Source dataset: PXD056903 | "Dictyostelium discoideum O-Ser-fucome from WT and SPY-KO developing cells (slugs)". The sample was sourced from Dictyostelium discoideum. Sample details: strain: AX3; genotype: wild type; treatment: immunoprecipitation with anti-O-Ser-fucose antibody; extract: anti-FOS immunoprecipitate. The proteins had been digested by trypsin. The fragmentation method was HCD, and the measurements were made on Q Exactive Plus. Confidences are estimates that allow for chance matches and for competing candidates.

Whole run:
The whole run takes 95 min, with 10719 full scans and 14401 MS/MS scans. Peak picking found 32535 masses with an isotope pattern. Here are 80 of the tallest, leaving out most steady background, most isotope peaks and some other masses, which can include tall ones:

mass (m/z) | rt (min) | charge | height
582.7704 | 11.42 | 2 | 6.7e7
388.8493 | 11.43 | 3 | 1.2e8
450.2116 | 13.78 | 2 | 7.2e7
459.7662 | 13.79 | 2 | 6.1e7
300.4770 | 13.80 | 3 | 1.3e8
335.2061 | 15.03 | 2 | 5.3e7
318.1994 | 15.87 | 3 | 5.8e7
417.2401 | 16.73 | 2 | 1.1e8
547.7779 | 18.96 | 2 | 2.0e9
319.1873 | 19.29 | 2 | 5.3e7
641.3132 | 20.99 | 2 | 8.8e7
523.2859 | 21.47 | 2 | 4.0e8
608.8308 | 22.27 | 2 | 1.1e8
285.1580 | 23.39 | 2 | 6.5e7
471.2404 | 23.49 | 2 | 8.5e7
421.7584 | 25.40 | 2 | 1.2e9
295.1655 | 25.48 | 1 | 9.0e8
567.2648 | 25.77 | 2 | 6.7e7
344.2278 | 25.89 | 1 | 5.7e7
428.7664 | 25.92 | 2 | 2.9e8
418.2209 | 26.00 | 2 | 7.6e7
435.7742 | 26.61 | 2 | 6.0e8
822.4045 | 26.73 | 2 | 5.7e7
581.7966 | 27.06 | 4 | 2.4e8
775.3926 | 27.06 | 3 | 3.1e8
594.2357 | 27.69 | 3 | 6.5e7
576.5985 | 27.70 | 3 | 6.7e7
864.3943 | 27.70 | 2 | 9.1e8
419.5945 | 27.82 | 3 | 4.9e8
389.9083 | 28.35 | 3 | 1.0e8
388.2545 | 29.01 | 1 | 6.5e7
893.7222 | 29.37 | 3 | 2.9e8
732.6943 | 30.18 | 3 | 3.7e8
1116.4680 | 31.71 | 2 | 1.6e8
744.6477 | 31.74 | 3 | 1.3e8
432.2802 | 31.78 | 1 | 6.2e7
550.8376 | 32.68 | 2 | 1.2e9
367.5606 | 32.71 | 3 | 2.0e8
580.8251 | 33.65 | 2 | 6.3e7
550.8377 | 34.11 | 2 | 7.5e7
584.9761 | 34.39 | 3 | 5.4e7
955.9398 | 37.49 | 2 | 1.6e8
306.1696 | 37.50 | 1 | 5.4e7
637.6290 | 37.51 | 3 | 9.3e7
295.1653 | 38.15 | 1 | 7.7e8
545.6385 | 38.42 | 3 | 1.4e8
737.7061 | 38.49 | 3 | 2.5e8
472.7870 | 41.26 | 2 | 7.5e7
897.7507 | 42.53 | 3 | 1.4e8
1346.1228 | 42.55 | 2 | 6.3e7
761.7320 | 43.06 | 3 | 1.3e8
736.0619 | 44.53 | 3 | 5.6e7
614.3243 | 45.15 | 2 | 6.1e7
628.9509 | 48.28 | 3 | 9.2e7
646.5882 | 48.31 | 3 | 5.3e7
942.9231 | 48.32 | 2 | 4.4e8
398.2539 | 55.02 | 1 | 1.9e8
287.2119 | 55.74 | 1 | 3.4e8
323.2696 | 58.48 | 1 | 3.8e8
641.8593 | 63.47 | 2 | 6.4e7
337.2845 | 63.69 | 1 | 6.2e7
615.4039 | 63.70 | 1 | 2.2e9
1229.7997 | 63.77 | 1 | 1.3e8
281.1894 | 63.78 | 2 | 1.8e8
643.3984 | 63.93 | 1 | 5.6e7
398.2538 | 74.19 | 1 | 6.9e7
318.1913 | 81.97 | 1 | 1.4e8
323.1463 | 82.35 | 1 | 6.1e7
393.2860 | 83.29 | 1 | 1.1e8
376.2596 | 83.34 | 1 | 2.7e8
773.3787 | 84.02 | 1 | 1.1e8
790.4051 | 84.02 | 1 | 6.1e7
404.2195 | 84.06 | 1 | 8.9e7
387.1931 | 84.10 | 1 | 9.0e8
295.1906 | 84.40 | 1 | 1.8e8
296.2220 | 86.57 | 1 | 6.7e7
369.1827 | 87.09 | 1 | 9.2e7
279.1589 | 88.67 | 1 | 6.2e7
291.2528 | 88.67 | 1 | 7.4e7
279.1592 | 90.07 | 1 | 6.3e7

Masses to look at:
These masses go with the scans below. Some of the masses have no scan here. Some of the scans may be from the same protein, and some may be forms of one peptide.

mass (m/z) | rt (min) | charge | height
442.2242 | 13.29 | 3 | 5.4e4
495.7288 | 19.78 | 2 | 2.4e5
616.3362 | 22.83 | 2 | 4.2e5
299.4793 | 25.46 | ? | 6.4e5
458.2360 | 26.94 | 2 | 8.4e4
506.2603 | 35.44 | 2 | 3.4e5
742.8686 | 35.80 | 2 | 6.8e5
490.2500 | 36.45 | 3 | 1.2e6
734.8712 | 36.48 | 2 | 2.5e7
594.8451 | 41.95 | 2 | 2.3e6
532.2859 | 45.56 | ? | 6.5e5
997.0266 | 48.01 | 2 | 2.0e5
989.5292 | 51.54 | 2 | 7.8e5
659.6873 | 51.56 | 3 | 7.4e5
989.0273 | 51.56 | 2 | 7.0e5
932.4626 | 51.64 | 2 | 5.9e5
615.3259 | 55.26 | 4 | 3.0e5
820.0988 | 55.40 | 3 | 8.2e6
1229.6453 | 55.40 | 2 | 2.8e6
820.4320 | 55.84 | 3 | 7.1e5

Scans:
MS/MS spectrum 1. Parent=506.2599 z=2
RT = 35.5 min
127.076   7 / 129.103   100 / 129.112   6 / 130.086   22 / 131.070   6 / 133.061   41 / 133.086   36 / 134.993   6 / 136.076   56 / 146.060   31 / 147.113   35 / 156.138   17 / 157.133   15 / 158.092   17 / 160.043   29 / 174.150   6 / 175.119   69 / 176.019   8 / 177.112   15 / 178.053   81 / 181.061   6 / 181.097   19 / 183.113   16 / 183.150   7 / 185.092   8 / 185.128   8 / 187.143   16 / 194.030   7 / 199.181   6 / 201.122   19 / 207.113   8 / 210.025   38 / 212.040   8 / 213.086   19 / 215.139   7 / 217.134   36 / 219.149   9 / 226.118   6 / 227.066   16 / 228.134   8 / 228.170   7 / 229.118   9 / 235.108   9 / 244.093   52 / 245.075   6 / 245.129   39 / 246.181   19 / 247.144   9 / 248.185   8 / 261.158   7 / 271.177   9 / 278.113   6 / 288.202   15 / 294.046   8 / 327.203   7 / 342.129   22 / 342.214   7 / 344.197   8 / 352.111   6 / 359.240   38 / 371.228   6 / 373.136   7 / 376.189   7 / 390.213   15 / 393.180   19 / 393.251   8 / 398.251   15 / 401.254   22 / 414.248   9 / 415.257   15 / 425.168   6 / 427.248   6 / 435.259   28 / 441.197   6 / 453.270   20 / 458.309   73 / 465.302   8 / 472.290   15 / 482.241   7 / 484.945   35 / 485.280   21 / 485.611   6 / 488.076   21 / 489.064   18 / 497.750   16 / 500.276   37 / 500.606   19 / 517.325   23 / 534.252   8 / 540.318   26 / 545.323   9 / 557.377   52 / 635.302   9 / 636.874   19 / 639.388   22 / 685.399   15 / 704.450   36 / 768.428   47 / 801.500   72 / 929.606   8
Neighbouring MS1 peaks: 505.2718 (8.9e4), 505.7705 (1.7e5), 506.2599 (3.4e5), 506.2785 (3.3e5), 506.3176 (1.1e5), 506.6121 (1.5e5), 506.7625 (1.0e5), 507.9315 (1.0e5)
Peptide: DQEVFFVK
Assignment confidence: probable, 90%
From: Adenylate cyclase-associated CAP C-terminal domain-containing protein (DDB_G0275519, Q86IB4)
Identified fragments: y1-H2O = 129.103 | y1-NH3 = 130.086 | y1 = 147.113 | b2-NH3 = 227.066 | y2-H2O = 228.170 | b2 = 244.093 | y2 = 246.181 | b3 = 373.136 | y3 = 393.251 | p-NH3^2 = 497.750 | y4 = 540.318 | y5 = 639.388 | y6 = 768.428

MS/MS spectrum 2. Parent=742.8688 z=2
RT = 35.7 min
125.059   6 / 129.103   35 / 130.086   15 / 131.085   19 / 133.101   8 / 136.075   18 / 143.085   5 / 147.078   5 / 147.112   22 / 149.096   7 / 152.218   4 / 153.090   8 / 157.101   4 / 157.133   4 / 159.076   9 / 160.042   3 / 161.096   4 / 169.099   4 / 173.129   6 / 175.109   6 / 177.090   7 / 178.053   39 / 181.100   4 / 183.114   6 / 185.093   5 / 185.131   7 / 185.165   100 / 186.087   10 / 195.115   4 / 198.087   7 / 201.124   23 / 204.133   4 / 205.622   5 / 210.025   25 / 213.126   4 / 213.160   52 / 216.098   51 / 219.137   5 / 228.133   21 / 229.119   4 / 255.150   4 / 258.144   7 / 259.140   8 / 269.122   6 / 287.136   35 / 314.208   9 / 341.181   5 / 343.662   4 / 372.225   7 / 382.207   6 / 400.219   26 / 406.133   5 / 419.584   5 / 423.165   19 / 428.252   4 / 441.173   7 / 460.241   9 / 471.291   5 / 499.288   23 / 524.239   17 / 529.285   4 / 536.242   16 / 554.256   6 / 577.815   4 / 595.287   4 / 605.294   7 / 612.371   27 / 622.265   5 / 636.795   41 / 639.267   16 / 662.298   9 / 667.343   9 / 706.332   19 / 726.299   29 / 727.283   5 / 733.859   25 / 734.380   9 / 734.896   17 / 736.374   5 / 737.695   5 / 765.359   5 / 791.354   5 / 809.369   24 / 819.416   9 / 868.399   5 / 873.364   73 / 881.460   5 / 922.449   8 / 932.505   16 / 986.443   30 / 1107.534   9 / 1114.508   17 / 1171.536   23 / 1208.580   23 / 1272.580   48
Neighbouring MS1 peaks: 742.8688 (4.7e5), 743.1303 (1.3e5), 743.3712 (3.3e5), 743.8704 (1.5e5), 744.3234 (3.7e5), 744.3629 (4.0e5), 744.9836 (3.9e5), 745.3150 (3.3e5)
Peptide: IVTGGAIFSDTM[Oxidation]EK
Assignment confidence: secure, 99%
From: Uncharacterized protein DDB_G0290685 (DDB_G0290685, Q54G14)
Identified fragments: y1-H2O = 129.103 | y1-NH3 = 130.086 | y1 = 147.112 | internal AI-CO = 157.133 | internal TG = 159.076 | internal VT-CO = 173.129 | internal VT-H2O = 183.114 | internal AI = 185.131 | a2 = 185.165 | internal GGA = 186.087 | internal TGG-H2O = 198.087 | internal VT = 201.124 | b2 = 213.160 | internal TGG = 216.098 | y2-H2O = 258.144 | internal TGGA = 287.136 | b3 = 314.208 | b5 = 428.252 | y4-CH4SO = 460.241 | a6 = 471.291 | b6 = 499.288 | y4 = 524.239 | b7 = 612.371 | y12^2 = 636.795 | y5 = 639.267 | y6-CH4SO = 662.298 | y6 = 726.299 | p-H2O^2 = 733.859 | y7-CH4SO = 809.369 | y7 = 873.364 | y8-CH4SO = 922.449 | y8 = 986.443 | y11-CH4SO = 1107.534 | y10 = 1114.508 | y11 = 1171.536 | y12-CH4SO = 1208.580 | y12 = 1272.580

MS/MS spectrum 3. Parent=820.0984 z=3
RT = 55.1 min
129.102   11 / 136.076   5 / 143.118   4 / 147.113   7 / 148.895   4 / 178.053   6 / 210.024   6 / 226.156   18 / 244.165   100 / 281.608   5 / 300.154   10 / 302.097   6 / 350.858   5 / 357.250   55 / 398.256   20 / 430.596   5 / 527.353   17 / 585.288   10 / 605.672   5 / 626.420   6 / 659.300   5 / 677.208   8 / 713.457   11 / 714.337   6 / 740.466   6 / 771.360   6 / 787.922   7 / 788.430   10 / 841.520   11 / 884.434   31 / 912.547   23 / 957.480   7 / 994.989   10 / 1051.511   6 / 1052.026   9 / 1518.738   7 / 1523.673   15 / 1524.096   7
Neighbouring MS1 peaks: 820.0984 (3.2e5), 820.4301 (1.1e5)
Peptide: LADEGVEAVGSGISNFAQSVGIIPK
Assignment confidence: secure, 99%
From: Uncharacterized protein DDB_G0290685 (DDB_G0290685, Q54G14)
Identified fragments: y1-H2O = 129.102 | y1 = 147.113 | y2-H2O = 226.156 | y2 = 244.165 | b3 = 300.154 | internal DEG = 302.097 | y3 = 357.250 | y5 = 527.353 | b6 = 585.288 | y6 = 626.420 | y7 = 713.457 | b7 = 714.337 | y16^2 = 787.922 | y16^2 M+1 = 788.430 | y8 = 841.520 | b9 = 884.434 | y9 = 912.547

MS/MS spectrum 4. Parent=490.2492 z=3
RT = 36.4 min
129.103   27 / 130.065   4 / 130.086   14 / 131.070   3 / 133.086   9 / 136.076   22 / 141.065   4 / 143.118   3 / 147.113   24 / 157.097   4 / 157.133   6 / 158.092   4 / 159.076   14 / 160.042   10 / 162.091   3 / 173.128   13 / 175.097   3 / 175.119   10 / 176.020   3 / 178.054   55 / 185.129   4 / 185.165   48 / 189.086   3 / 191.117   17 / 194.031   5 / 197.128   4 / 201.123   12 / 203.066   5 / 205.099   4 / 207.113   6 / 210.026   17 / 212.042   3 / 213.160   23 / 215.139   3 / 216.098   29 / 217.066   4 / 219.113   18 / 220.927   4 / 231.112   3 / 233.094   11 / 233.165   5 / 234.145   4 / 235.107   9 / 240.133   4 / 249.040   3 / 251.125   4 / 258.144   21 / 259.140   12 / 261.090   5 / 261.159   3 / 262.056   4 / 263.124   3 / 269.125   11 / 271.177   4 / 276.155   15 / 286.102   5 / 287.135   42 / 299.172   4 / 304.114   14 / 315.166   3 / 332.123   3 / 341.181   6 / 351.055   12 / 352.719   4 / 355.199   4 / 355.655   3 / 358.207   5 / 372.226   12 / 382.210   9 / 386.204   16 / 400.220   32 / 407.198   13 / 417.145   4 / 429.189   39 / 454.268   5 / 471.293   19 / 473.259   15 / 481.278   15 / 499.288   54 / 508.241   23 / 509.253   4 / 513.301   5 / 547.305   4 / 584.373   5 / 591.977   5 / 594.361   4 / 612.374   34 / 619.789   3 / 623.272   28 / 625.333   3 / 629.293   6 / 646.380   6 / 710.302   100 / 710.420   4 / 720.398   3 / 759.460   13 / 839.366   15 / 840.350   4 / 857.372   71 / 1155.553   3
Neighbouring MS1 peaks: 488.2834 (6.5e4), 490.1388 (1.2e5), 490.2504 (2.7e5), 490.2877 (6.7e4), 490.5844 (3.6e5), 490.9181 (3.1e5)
Compared with scan 2, this peptide measures about 16.00 Da lighter. Shared peaks include that scan's b2, b6, b7 and y1. Moved by the same mass: scan 2's y4 to 508.241, y5 to 623.272, y6 to 710.302, y7 to 857.372.
Peptide: IVTGGAIFSDTMEK
Assignment confidence: secure, 99%
From: Uncharacterized protein DDB_G0290685 (DDB_G0290685, Q54G14)
Identified fragments: y1-H2O = 129.103 | y1-NH3 = 130.086 | internal TG-H2O = 141.065 | y1 = 147.113 | internal AI-CO = 157.133 | internal TG = 159.076 | internal VT-CO = 173.128 | internal AI = 185.129 | a2 = 185.165 | internal VT = 201.123 | internal SD = 203.066 | internal TM-CO = 205.099 | internal FS-CO = 207.113 | b2 = 213.160 | internal TGG = 216.098 | internal TM = 233.094 | internal IF-CO = 233.165 | internal FS = 235.107 | y2-H2O = 258.144 | internal ME = 261.090 | internal IF = 261.159 | y2 = 276.155 | internal SDT-H2O = 286.102 | internal TGGA = 287.135 | internal GGAI = 299.172 | internal SDT = 304.114 | internal VTGG = 315.166 | y6^2 = 355.655 | y3 = 407.198 | y7^2 = 429.189 | a6 = 471.293 | b6-H2O = 481.278 | b6 = 499.288 | y4 = 508.241 | a7 = 584.373 | b7-H2O = 594.361 | b7 = 612.374 | y12-H2O^2 = 619.789 | y5 = 623.272 | y6 = 710.302 | y7-H2O = 839.366 | y7-NH3 = 840.350 | y7 = 857.372

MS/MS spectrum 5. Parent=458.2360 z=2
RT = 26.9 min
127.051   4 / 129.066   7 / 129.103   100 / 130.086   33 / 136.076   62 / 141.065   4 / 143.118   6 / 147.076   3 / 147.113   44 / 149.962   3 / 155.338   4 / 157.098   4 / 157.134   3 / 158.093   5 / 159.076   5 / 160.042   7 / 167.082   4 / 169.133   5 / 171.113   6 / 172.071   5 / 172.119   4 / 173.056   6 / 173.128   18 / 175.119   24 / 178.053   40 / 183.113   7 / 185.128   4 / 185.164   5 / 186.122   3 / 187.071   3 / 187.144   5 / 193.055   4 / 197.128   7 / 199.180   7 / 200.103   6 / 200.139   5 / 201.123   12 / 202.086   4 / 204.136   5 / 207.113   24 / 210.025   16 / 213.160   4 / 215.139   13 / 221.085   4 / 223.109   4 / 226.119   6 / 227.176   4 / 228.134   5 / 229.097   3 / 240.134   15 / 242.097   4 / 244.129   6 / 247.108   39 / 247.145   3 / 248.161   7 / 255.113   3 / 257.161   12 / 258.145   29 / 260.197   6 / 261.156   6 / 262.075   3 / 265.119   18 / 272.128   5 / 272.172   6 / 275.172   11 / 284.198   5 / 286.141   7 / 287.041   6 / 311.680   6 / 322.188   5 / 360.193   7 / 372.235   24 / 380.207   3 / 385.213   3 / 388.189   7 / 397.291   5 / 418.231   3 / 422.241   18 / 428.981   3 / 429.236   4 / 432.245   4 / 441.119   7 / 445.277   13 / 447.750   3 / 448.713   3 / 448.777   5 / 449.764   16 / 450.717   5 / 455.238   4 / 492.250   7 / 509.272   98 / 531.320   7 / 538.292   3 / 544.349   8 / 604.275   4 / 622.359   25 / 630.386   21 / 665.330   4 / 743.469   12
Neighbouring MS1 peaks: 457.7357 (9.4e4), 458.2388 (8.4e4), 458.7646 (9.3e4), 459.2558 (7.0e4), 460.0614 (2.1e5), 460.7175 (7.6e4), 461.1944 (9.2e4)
Peptide: EYISFQK via the M+1 peak
Assignment confidence: secure, 98%
From: Uncharacterized protein (DDB_G0288381, Q54J12)
Identified fragments: y1-H2O = 129.103 | y1-NH3 = 130.086 | immonium Y = 136.076 | y1 = 147.113 | y2-H2O = 257.161 | y2-NH3 = 258.145 | a2 = 265.119 | y2 = 275.172 | y5^2 = 311.680 | b3-H2O = 388.189 | y3 = 422.241 | y4-NH3 = 492.250 | y4 = 509.272 | y5 = 622.359

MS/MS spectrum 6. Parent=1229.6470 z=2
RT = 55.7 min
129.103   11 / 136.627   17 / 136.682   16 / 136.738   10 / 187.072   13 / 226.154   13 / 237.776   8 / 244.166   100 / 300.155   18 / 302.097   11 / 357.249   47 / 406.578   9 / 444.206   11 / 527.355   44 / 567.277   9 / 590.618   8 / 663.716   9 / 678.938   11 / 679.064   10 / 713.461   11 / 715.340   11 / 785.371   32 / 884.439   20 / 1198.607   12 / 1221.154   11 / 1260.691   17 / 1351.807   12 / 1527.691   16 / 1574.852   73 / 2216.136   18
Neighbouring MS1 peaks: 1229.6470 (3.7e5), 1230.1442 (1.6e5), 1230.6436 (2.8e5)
The same neutral mass as scan 3, in a different charge state. The peaks in common include that scan's b3, b9, y2, y3, y5 and y7.
Peptide: LADEGVEAVGSGISNFAQSVGIIPK
Assignment confidence: probable, 90%
From: Uncharacterized protein DDB_G0290685 (DDB_G0290685, Q54G14)
Identified fragments: y1-H2O = 129.103 | internal AD = 187.072 | y2-H2O = 226.154 | y2 = 244.166 | b3 = 300.155 | internal DEG = 302.097 | y3 = 357.249 | y5 = 527.355 | b6-H2O = 567.277 | y7 = 713.461 | b8 = 785.371 | b9 = 884.439 | b13 = 1198.607 | p-NH3^2 = 1221.154 | y12 = 1260.691 | y16 = 1574.852

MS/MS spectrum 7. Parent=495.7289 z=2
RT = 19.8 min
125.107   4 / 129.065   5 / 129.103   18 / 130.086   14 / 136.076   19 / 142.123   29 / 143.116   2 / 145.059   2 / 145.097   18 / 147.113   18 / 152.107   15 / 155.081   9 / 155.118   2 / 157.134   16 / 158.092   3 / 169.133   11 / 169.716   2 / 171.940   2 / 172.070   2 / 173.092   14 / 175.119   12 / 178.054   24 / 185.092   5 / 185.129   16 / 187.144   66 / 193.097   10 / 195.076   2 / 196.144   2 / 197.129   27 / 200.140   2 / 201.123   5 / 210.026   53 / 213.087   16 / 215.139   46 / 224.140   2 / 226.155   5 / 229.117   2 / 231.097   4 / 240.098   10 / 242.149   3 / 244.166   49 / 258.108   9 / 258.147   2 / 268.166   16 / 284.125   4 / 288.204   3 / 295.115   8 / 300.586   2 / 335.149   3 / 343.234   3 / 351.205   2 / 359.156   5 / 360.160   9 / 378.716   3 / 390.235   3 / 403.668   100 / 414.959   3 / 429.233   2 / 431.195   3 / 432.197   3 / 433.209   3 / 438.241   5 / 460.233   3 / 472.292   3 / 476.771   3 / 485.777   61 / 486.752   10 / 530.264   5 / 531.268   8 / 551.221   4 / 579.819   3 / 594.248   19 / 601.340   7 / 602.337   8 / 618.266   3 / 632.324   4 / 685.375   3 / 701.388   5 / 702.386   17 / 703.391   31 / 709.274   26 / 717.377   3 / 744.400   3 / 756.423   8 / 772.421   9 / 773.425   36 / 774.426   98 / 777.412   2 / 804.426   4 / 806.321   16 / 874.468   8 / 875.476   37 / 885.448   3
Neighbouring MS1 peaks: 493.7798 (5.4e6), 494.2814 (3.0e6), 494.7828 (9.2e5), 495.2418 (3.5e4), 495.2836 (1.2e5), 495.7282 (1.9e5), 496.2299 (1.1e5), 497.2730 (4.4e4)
Peptide: LAPDVC[Carbamidomethyl]C[Carbamidomethyl]R
Assignment confidence: favoured, 65%
Also possible: another sequence or form - outside chance, 35%
From: Uncharacterized protein (DDB_G0288381, Q54J12), if the peptide is right
Identified fragments: a2 = 157.134 | y1-NH3 = 158.092 | y1 = 175.119 | b2 = 185.129 | y2 = 335.149 | y6^2 = 403.668 | y4 = 594.248 | y5 = 709.274 | y6 = 806.321

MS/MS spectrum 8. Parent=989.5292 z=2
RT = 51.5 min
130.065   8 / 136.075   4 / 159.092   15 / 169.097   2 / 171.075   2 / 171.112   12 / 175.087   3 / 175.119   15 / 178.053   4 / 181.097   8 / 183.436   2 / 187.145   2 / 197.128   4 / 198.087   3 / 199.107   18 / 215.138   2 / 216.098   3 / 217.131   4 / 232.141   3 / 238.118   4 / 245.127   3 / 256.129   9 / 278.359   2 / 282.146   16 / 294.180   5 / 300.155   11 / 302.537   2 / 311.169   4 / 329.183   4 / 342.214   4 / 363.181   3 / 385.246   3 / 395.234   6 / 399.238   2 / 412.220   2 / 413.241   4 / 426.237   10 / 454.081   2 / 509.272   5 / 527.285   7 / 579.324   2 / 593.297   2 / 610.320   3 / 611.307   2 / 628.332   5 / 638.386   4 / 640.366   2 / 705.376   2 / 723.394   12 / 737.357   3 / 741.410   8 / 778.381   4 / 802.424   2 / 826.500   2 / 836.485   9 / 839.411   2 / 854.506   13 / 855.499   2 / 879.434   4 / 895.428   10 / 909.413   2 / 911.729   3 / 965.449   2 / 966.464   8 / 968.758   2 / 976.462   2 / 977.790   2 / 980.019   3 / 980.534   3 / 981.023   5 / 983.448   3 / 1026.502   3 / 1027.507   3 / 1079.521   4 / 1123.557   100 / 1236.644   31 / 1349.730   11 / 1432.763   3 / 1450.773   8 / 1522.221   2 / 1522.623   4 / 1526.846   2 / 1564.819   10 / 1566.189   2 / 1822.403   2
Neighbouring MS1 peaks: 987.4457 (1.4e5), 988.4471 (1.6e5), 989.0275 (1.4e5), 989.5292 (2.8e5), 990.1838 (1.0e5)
Peptide: TPTLNTLLPFTTTNVMGR via the M+1 peak
Assignment confidence: secure, 99%
From: Protein psiI (psiI, Q54I92)
Identified fragments: a2 = 171.112 | y1 = 175.119 | b2-H2O = 181.097 | internal TL-CO = 187.145 | internal TL-H2O = 197.128 | internal NT-H2O = 198.087 | b2 = 199.107 | internal TL = 215.138 | internal NT = 216.098 | internal PF-CO = 217.131 | y2 = 232.141 | internal PF = 245.127 | b3-H2O = 282.146 | b3 = 300.155 | internal TLN-H2O = 311.169 | internal TLN = 329.183 | y3 = 363.181 | a4 = 385.246 | b4-H2O = 395.234 | b4 = 413.241 | internal PTLN = 426.237 | b5-H2O = 509.272 | b5 = 527.285 | b6-H2O = 610.320 | b6-NH3 = 611.307 | b6 = 628.332 | internal PTLNTL = 640.366 | b7-H2O = 723.394 | b7 = 741.410 | y7 = 778.381 | a8 = 826.500 | b8-H2O = 836.485 | b8 = 854.506 | y8 = 879.434 | p-H2O^2 = 980.019 | y9 = 1026.502 | y9 M+1 = 1027.507 | y10 = 1123.557 | y11 = 1236.644 | y12 = 1349.730 | y13-H2O = 1432.763 | y13 = 1450.773 | y14 = 1564.819

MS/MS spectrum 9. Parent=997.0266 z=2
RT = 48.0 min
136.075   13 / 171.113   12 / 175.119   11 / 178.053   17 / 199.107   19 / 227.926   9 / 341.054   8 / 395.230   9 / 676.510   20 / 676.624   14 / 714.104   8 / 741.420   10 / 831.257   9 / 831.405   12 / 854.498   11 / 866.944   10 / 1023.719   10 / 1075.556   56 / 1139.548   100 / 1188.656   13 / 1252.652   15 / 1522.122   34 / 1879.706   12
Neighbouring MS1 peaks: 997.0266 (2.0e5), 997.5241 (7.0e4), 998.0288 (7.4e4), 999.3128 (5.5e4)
Peptide: TPTLNTLLPFTTTNVM[Oxidation]GR
Assignment confidence: uncertain, 60%
Also possible: another sequence or form - uncertain, 40%
From: Protein psiI (psiI, Q54I92), if the peptide is right
Identified fragments: a2 = 171.113 | y1 = 175.119 | b2 = 199.107 | b4-H2O = 395.230 | b7 = 741.420 | b8 = 854.498 | y10-CH4SO = 1075.556 | y10 = 1139.548 | y11 = 1252.652

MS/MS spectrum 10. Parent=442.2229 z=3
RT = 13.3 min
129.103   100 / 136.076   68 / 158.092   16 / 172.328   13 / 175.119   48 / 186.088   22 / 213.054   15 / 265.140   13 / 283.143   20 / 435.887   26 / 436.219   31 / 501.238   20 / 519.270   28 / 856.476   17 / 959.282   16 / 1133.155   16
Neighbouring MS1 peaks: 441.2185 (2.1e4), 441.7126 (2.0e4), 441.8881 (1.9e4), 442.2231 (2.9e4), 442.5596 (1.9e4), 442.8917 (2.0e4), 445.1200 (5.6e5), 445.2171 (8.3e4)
Peptide: no reliable match

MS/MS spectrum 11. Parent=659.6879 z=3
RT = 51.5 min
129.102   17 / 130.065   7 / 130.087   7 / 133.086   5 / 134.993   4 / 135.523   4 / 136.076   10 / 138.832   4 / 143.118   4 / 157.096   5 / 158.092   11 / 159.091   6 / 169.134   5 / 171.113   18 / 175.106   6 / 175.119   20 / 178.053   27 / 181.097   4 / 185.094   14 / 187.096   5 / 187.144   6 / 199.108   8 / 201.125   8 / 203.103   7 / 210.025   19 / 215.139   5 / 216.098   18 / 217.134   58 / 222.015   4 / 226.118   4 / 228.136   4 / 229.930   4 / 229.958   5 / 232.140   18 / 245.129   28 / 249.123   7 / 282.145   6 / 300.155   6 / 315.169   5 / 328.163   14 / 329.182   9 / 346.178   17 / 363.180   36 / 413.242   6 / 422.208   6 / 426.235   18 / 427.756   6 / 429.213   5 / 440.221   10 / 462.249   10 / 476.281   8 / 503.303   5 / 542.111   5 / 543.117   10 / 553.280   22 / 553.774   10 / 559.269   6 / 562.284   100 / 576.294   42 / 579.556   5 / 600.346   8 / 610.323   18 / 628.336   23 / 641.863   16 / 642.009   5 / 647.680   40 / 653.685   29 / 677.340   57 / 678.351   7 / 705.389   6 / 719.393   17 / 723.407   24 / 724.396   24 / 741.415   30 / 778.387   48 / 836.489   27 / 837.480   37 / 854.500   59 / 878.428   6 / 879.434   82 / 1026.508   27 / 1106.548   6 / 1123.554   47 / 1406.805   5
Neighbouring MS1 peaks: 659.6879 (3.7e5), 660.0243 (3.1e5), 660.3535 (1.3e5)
Peptide: TPTLNTLLPFTTTNVMGR
Assignment confidence: secure, 99%
From: Protein psiI (psiI, Q54I92)
Identified fragments: y1-NH3 = 158.092 | a2 = 171.113 | internal TT-CO = 175.106 | y1 = 175.119 | b2-H2O = 181.097 | internal TT-H2O = 185.094 | internal TL-CO = 187.144 | b2 = 199.108 | internal TT = 203.103 | internal TL = 215.139 | internal NT = 216.098 | internal PF-CO = 217.134 | internal LN = 228.136 | y2 = 232.140 | internal PF = 245.129 | internal FT = 249.123 | b3-H2O = 282.145 | b3 = 300.155 | internal TNV = 315.169 | internal PFT-H2O = 328.163 | internal TLN = 329.182 | internal PFT = 346.178 | y3 = 363.180 | b4 = 413.242 | internal PTLN = 426.235 | y8^2 = 440.221 | y4 = 462.249 | y10-H2O^2 = 553.280 | y10-NH3^2 = 553.774 | y5-NH3 = 559.269 | y10^2 = 562.284 | y5 = 576.294 | b6-H2O = 610.323 | b6 = 628.336 | p-H2O^3 = 653.685 | y6 = 677.340 | b7-H2O = 723.407 | b7 = 741.415 | y7 = 778.387 | b8-H2O = 836.489 | b8-NH3 = 837.480 | b8 = 854.500 | y8 = 879.434 | y9 = 1026.508 | y10 = 1123.554

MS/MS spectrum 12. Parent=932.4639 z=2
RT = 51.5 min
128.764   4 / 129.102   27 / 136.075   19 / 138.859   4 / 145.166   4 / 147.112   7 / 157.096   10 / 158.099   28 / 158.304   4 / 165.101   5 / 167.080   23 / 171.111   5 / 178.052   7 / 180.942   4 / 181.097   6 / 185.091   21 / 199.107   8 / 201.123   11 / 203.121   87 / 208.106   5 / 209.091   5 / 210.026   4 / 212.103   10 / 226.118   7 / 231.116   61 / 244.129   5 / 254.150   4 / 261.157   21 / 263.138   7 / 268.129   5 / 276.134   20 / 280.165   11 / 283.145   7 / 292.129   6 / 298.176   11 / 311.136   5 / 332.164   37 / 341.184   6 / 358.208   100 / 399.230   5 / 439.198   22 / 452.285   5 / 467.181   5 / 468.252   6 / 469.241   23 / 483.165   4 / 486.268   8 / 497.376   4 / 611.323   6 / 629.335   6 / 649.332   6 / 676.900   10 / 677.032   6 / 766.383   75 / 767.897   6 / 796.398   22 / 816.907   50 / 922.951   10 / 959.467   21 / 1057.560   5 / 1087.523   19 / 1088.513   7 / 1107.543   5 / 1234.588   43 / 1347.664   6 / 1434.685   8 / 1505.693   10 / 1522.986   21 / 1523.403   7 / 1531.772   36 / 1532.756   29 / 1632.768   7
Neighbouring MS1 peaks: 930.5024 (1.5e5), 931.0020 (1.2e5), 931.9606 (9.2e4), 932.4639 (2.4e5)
Peptide: MVTPSLFQYFYQPNK via the M+1 peak
Assignment confidence: secure, 99%
From: Protein psiI (psiI, Q54I92)
Identified fragments: y1-H2O = 129.102 | immonium Y = 136.075 | y1 = 147.112 | internal PS-CO = 157.096 | internal PS-H2O = 167.080 | internal TP-CO = 171.111 | internal TP-H2O = 181.097 | internal PS = 185.091 | internal TP = 199.107 | internal VT = 201.123 | a2 = 203.121 | internal PN = 212.103 | internal QP = 226.118 | b2 = 231.116 | y2-NH3 = 244.129 | y2 = 261.157 | internal FQ = 276.134 | internal VTP-H2O = 280.165 | internal QY = 292.129 | internal VTP = 298.176 | b3 = 332.164 | y3-NH3 = 341.184 | y3 = 358.208 | internal FQY = 439.198 | y4-NH3 = 469.241 | y4 = 486.268 | b6-H2O = 611.323 | b6 = 629.335 | y5 = 649.332 | y12^2 = 766.383 | y6 = 796.398 | y13^2 = 816.907 | p-H2O^2 = 922.951 | y7 = 959.467 | y8 = 1087.523 | y9 = 1234.588 | y10 = 1347.664 | y12 = 1531.772

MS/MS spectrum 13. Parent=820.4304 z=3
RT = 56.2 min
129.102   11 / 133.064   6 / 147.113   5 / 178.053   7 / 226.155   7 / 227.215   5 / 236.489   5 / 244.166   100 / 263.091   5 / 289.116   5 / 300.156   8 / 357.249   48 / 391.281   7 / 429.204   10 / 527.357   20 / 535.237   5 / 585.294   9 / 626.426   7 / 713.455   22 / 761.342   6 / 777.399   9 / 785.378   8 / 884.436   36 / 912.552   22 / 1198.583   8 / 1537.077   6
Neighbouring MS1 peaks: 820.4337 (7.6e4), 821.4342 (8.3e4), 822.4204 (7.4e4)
Peptide: LADEGVEAVGSGISNFAQSVGIIPK via the M+1 peak
Assignment confidence: probable, 85%
Also possible: LADEGVEAVGSGISN[Deamidated]FAQSVGIIPK - outside chance, 10%
From: Uncharacterized protein DDB_G0290685 (DDB_G0290685, Q54G14)
Identified fragments (first sequence): y1-H2O = 129.102 | y1 = 147.113 | y2-H2O = 226.155 | y2 = 244.166 | b3 = 300.156 | y3 = 357.249 | b4 = 429.204 | y5 = 527.357 | b6 = 585.294 | y6 = 626.426 | y7 = 713.455 | b8 = 785.378 | b9 = 884.436 | y9 = 912.552 | b13 = 1198.583

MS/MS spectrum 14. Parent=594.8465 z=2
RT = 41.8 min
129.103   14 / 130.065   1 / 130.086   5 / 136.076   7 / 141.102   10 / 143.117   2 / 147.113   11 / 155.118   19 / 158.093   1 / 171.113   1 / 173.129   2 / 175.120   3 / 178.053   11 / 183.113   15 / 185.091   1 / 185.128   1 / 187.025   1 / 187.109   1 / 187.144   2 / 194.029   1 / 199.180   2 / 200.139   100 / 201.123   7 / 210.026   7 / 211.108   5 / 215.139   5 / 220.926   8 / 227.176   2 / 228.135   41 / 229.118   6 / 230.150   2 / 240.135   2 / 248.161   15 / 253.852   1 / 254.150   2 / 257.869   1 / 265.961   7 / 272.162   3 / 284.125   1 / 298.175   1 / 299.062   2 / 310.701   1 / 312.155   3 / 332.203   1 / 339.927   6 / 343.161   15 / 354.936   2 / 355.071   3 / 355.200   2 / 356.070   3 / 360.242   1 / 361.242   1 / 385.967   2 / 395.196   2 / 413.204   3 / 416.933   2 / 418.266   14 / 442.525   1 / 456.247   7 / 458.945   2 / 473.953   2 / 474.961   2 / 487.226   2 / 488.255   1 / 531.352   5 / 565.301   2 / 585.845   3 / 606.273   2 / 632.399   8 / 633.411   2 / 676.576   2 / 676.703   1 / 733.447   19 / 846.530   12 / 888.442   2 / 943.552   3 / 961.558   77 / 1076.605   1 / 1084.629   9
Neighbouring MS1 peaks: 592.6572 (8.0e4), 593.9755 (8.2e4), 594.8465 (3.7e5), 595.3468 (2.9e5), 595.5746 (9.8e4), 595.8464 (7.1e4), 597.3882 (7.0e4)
Peptide: NIDLTTLGLTK
Assignment confidence: secure, 99%
From: Protein psiI (psiI, Q54I92)
Identified fragments: y1-H2O = 129.103 | y1-NH3 = 130.086 | internal LG-CO = 143.117 | y1 = 147.113 | internal LG = 171.113 | internal LT-CO = 187.144 | a2 = 200.139 | internal ID-CO = 201.123 | b2-NH3 = 211.108 | internal LT = 215.139 | b2 = 228.135 | internal ID = 229.118 | y2-H2O = 230.150 | y2 = 248.161 | internal TLG-H2O = 254.150 | internal TLG = 272.162 | b3 = 343.161 | y3 = 361.242 | y4 = 418.266 | b4 = 456.247 | y5 = 531.352 | p-H2O^2 = 585.845 | y6 = 632.399 | y7 = 733.447 | y8 = 846.530 | y9-H2O = 943.552 | y9 = 961.558

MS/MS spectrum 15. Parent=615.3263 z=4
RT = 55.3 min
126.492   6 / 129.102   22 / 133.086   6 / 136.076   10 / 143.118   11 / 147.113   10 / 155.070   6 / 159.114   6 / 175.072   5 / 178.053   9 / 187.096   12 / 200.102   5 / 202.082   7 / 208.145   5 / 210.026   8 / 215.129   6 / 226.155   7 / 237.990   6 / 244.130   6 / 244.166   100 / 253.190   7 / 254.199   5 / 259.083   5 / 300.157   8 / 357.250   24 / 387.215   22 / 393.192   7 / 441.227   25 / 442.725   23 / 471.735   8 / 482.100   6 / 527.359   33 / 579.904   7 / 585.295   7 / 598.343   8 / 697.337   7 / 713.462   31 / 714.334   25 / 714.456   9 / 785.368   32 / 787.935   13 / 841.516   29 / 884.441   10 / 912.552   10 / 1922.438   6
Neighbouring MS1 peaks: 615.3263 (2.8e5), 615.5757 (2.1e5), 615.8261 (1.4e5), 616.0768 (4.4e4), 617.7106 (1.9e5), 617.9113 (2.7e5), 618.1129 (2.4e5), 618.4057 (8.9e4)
The same neutral mass as scan 3, at another charge and at about the same time. Shared peaks include scan 3's y1, y2, y3, y5, y7, y8, y9 and y16^2.
Peptide: LADEGVEAVGSGISNFAQSVGIIPK
Assignment confidence: secure, 99%
From: Uncharacterized protein DDB_G0290685 (DDB_G0290685, Q54G14)
Identified fragments: y1-H2O = 129.102 | y1 = 147.113 | internal AQ = 200.102 | internal SN = 202.082 | y2-H2O = 226.155 | internal VGS = 244.130 | y2 = 244.166 | b3 = 300.157 | y3 = 357.250 | y5 = 527.359 | b6 = 585.295 | y7 = 713.462 | b7 = 714.334 | b8 = 785.368 | y16^2 = 787.935 | y8 = 841.516 | b9 = 884.441 | y9 = 912.552

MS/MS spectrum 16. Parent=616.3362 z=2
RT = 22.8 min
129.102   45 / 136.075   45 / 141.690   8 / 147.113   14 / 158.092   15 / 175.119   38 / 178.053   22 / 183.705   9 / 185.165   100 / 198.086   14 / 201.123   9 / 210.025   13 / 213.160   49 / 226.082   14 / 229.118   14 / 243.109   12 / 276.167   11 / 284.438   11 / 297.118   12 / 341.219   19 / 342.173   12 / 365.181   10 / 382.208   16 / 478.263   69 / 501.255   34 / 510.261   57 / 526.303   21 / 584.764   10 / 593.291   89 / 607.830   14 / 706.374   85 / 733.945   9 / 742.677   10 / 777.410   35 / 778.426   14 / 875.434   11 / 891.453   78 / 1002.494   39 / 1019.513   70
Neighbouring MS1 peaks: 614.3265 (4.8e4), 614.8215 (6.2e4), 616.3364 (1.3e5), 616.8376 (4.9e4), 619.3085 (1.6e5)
Peptide: LVQNAIN[Deamidated]TTTR
Assignment confidence: secure, 99%
From: Protein psiI (psiI, Q54I92)
Identified fragments: y1-NH3 = 158.092 | y1 = 175.119 | a2 = 185.165 | internal IN[Deamidated]-CO = 201.123 | b2 = 213.160 | internal IN[Deamidated] = 229.118 | internal QN = 243.109 | y2 = 276.167 | b3 = 341.219 | y4 = 478.263 | y9-H2O^2 = 501.255 | y9^2 = 510.261 | b5 = 526.303 | y5 = 593.291 | p-NH3^2 = 607.830 | y6 = 706.374 | y7 = 777.410 | y8 = 891.453 | y9-NH3 = 1002.494 | y9 = 1019.513

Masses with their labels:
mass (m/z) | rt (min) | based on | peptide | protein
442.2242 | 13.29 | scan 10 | unknown | -
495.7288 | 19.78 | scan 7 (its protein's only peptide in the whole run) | LAPDVC[Carbamidomethyl]C[Carbamidomethyl]R (uncertain) | Uncharacterized protein (Q54J12), if the peptide is right (rests on one peptide)
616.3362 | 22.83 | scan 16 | LVQNAIN[Deamidated]TTTR | psiI
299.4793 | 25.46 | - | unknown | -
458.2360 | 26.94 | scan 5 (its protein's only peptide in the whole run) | EYISFQK via the M+1 peak | Uncharacterized protein (Q54J12) (rests on one peptide)
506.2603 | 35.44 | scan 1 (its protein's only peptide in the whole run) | DQEVFFVK | Adenylate cyclase-associated CAP C-terminal domain-containing protein (Q86IB4) (rests on one peptide)
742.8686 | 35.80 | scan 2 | IVTGGAIFSDTM[Oxidation]EK | DDB_G0290685
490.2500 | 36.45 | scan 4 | IVTGGAIFSDTMEK | DDB_G0290685
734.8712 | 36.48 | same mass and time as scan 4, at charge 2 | IVTGGAIFSDTMEK | DDB_G0290685
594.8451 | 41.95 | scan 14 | NIDLTTLGLTK | psiI
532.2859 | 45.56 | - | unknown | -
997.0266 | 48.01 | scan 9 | TPTLNTLLPFTTTNVM[Oxidation]GR (uncertain) | psiI, if the peptide is right
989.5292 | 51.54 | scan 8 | TPTLNTLLPFTTTNVMGR via the M+1 peak | psiI
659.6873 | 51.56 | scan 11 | TPTLNTLLPFTTTNVMGR | psiI
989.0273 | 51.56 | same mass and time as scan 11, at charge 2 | TPTLNTLLPFTTTNVMGR | psiI
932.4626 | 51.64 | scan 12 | MVTPSLFQYFYQPNK via the M+1 peak | psiI
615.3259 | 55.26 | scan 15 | LADEGVEAVGSGISNFAQSVGIIPK | DDB_G0290685
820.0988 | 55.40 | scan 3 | LADEGVEAVGSGISNFAQSVGIIPK | DDB_G0290685
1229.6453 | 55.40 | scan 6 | LADEGVEAVGSGISNFAQSVGIIPK | DDB_G0290685
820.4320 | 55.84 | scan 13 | LADEGVEAVGSGISNFAQSVGIIPK via the M+1 peak | DDB_G0290685

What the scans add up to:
- Scans 2, 3, 4, 6, 13 and 15: 2 peptides of Uncharacterized protein DDB_G0290685 (DDB_G0290685, Q54G14). These scans cover residues 341-354 and 362-386 of its 1081 residues.
- Scans 8, 11, 12, 14 and 16: 4 peptides of Protein psiI (psiI, Q54I92). These scans cover residues 56-99 and 209-219 of its 719 residues. Scan 9 may belong here too.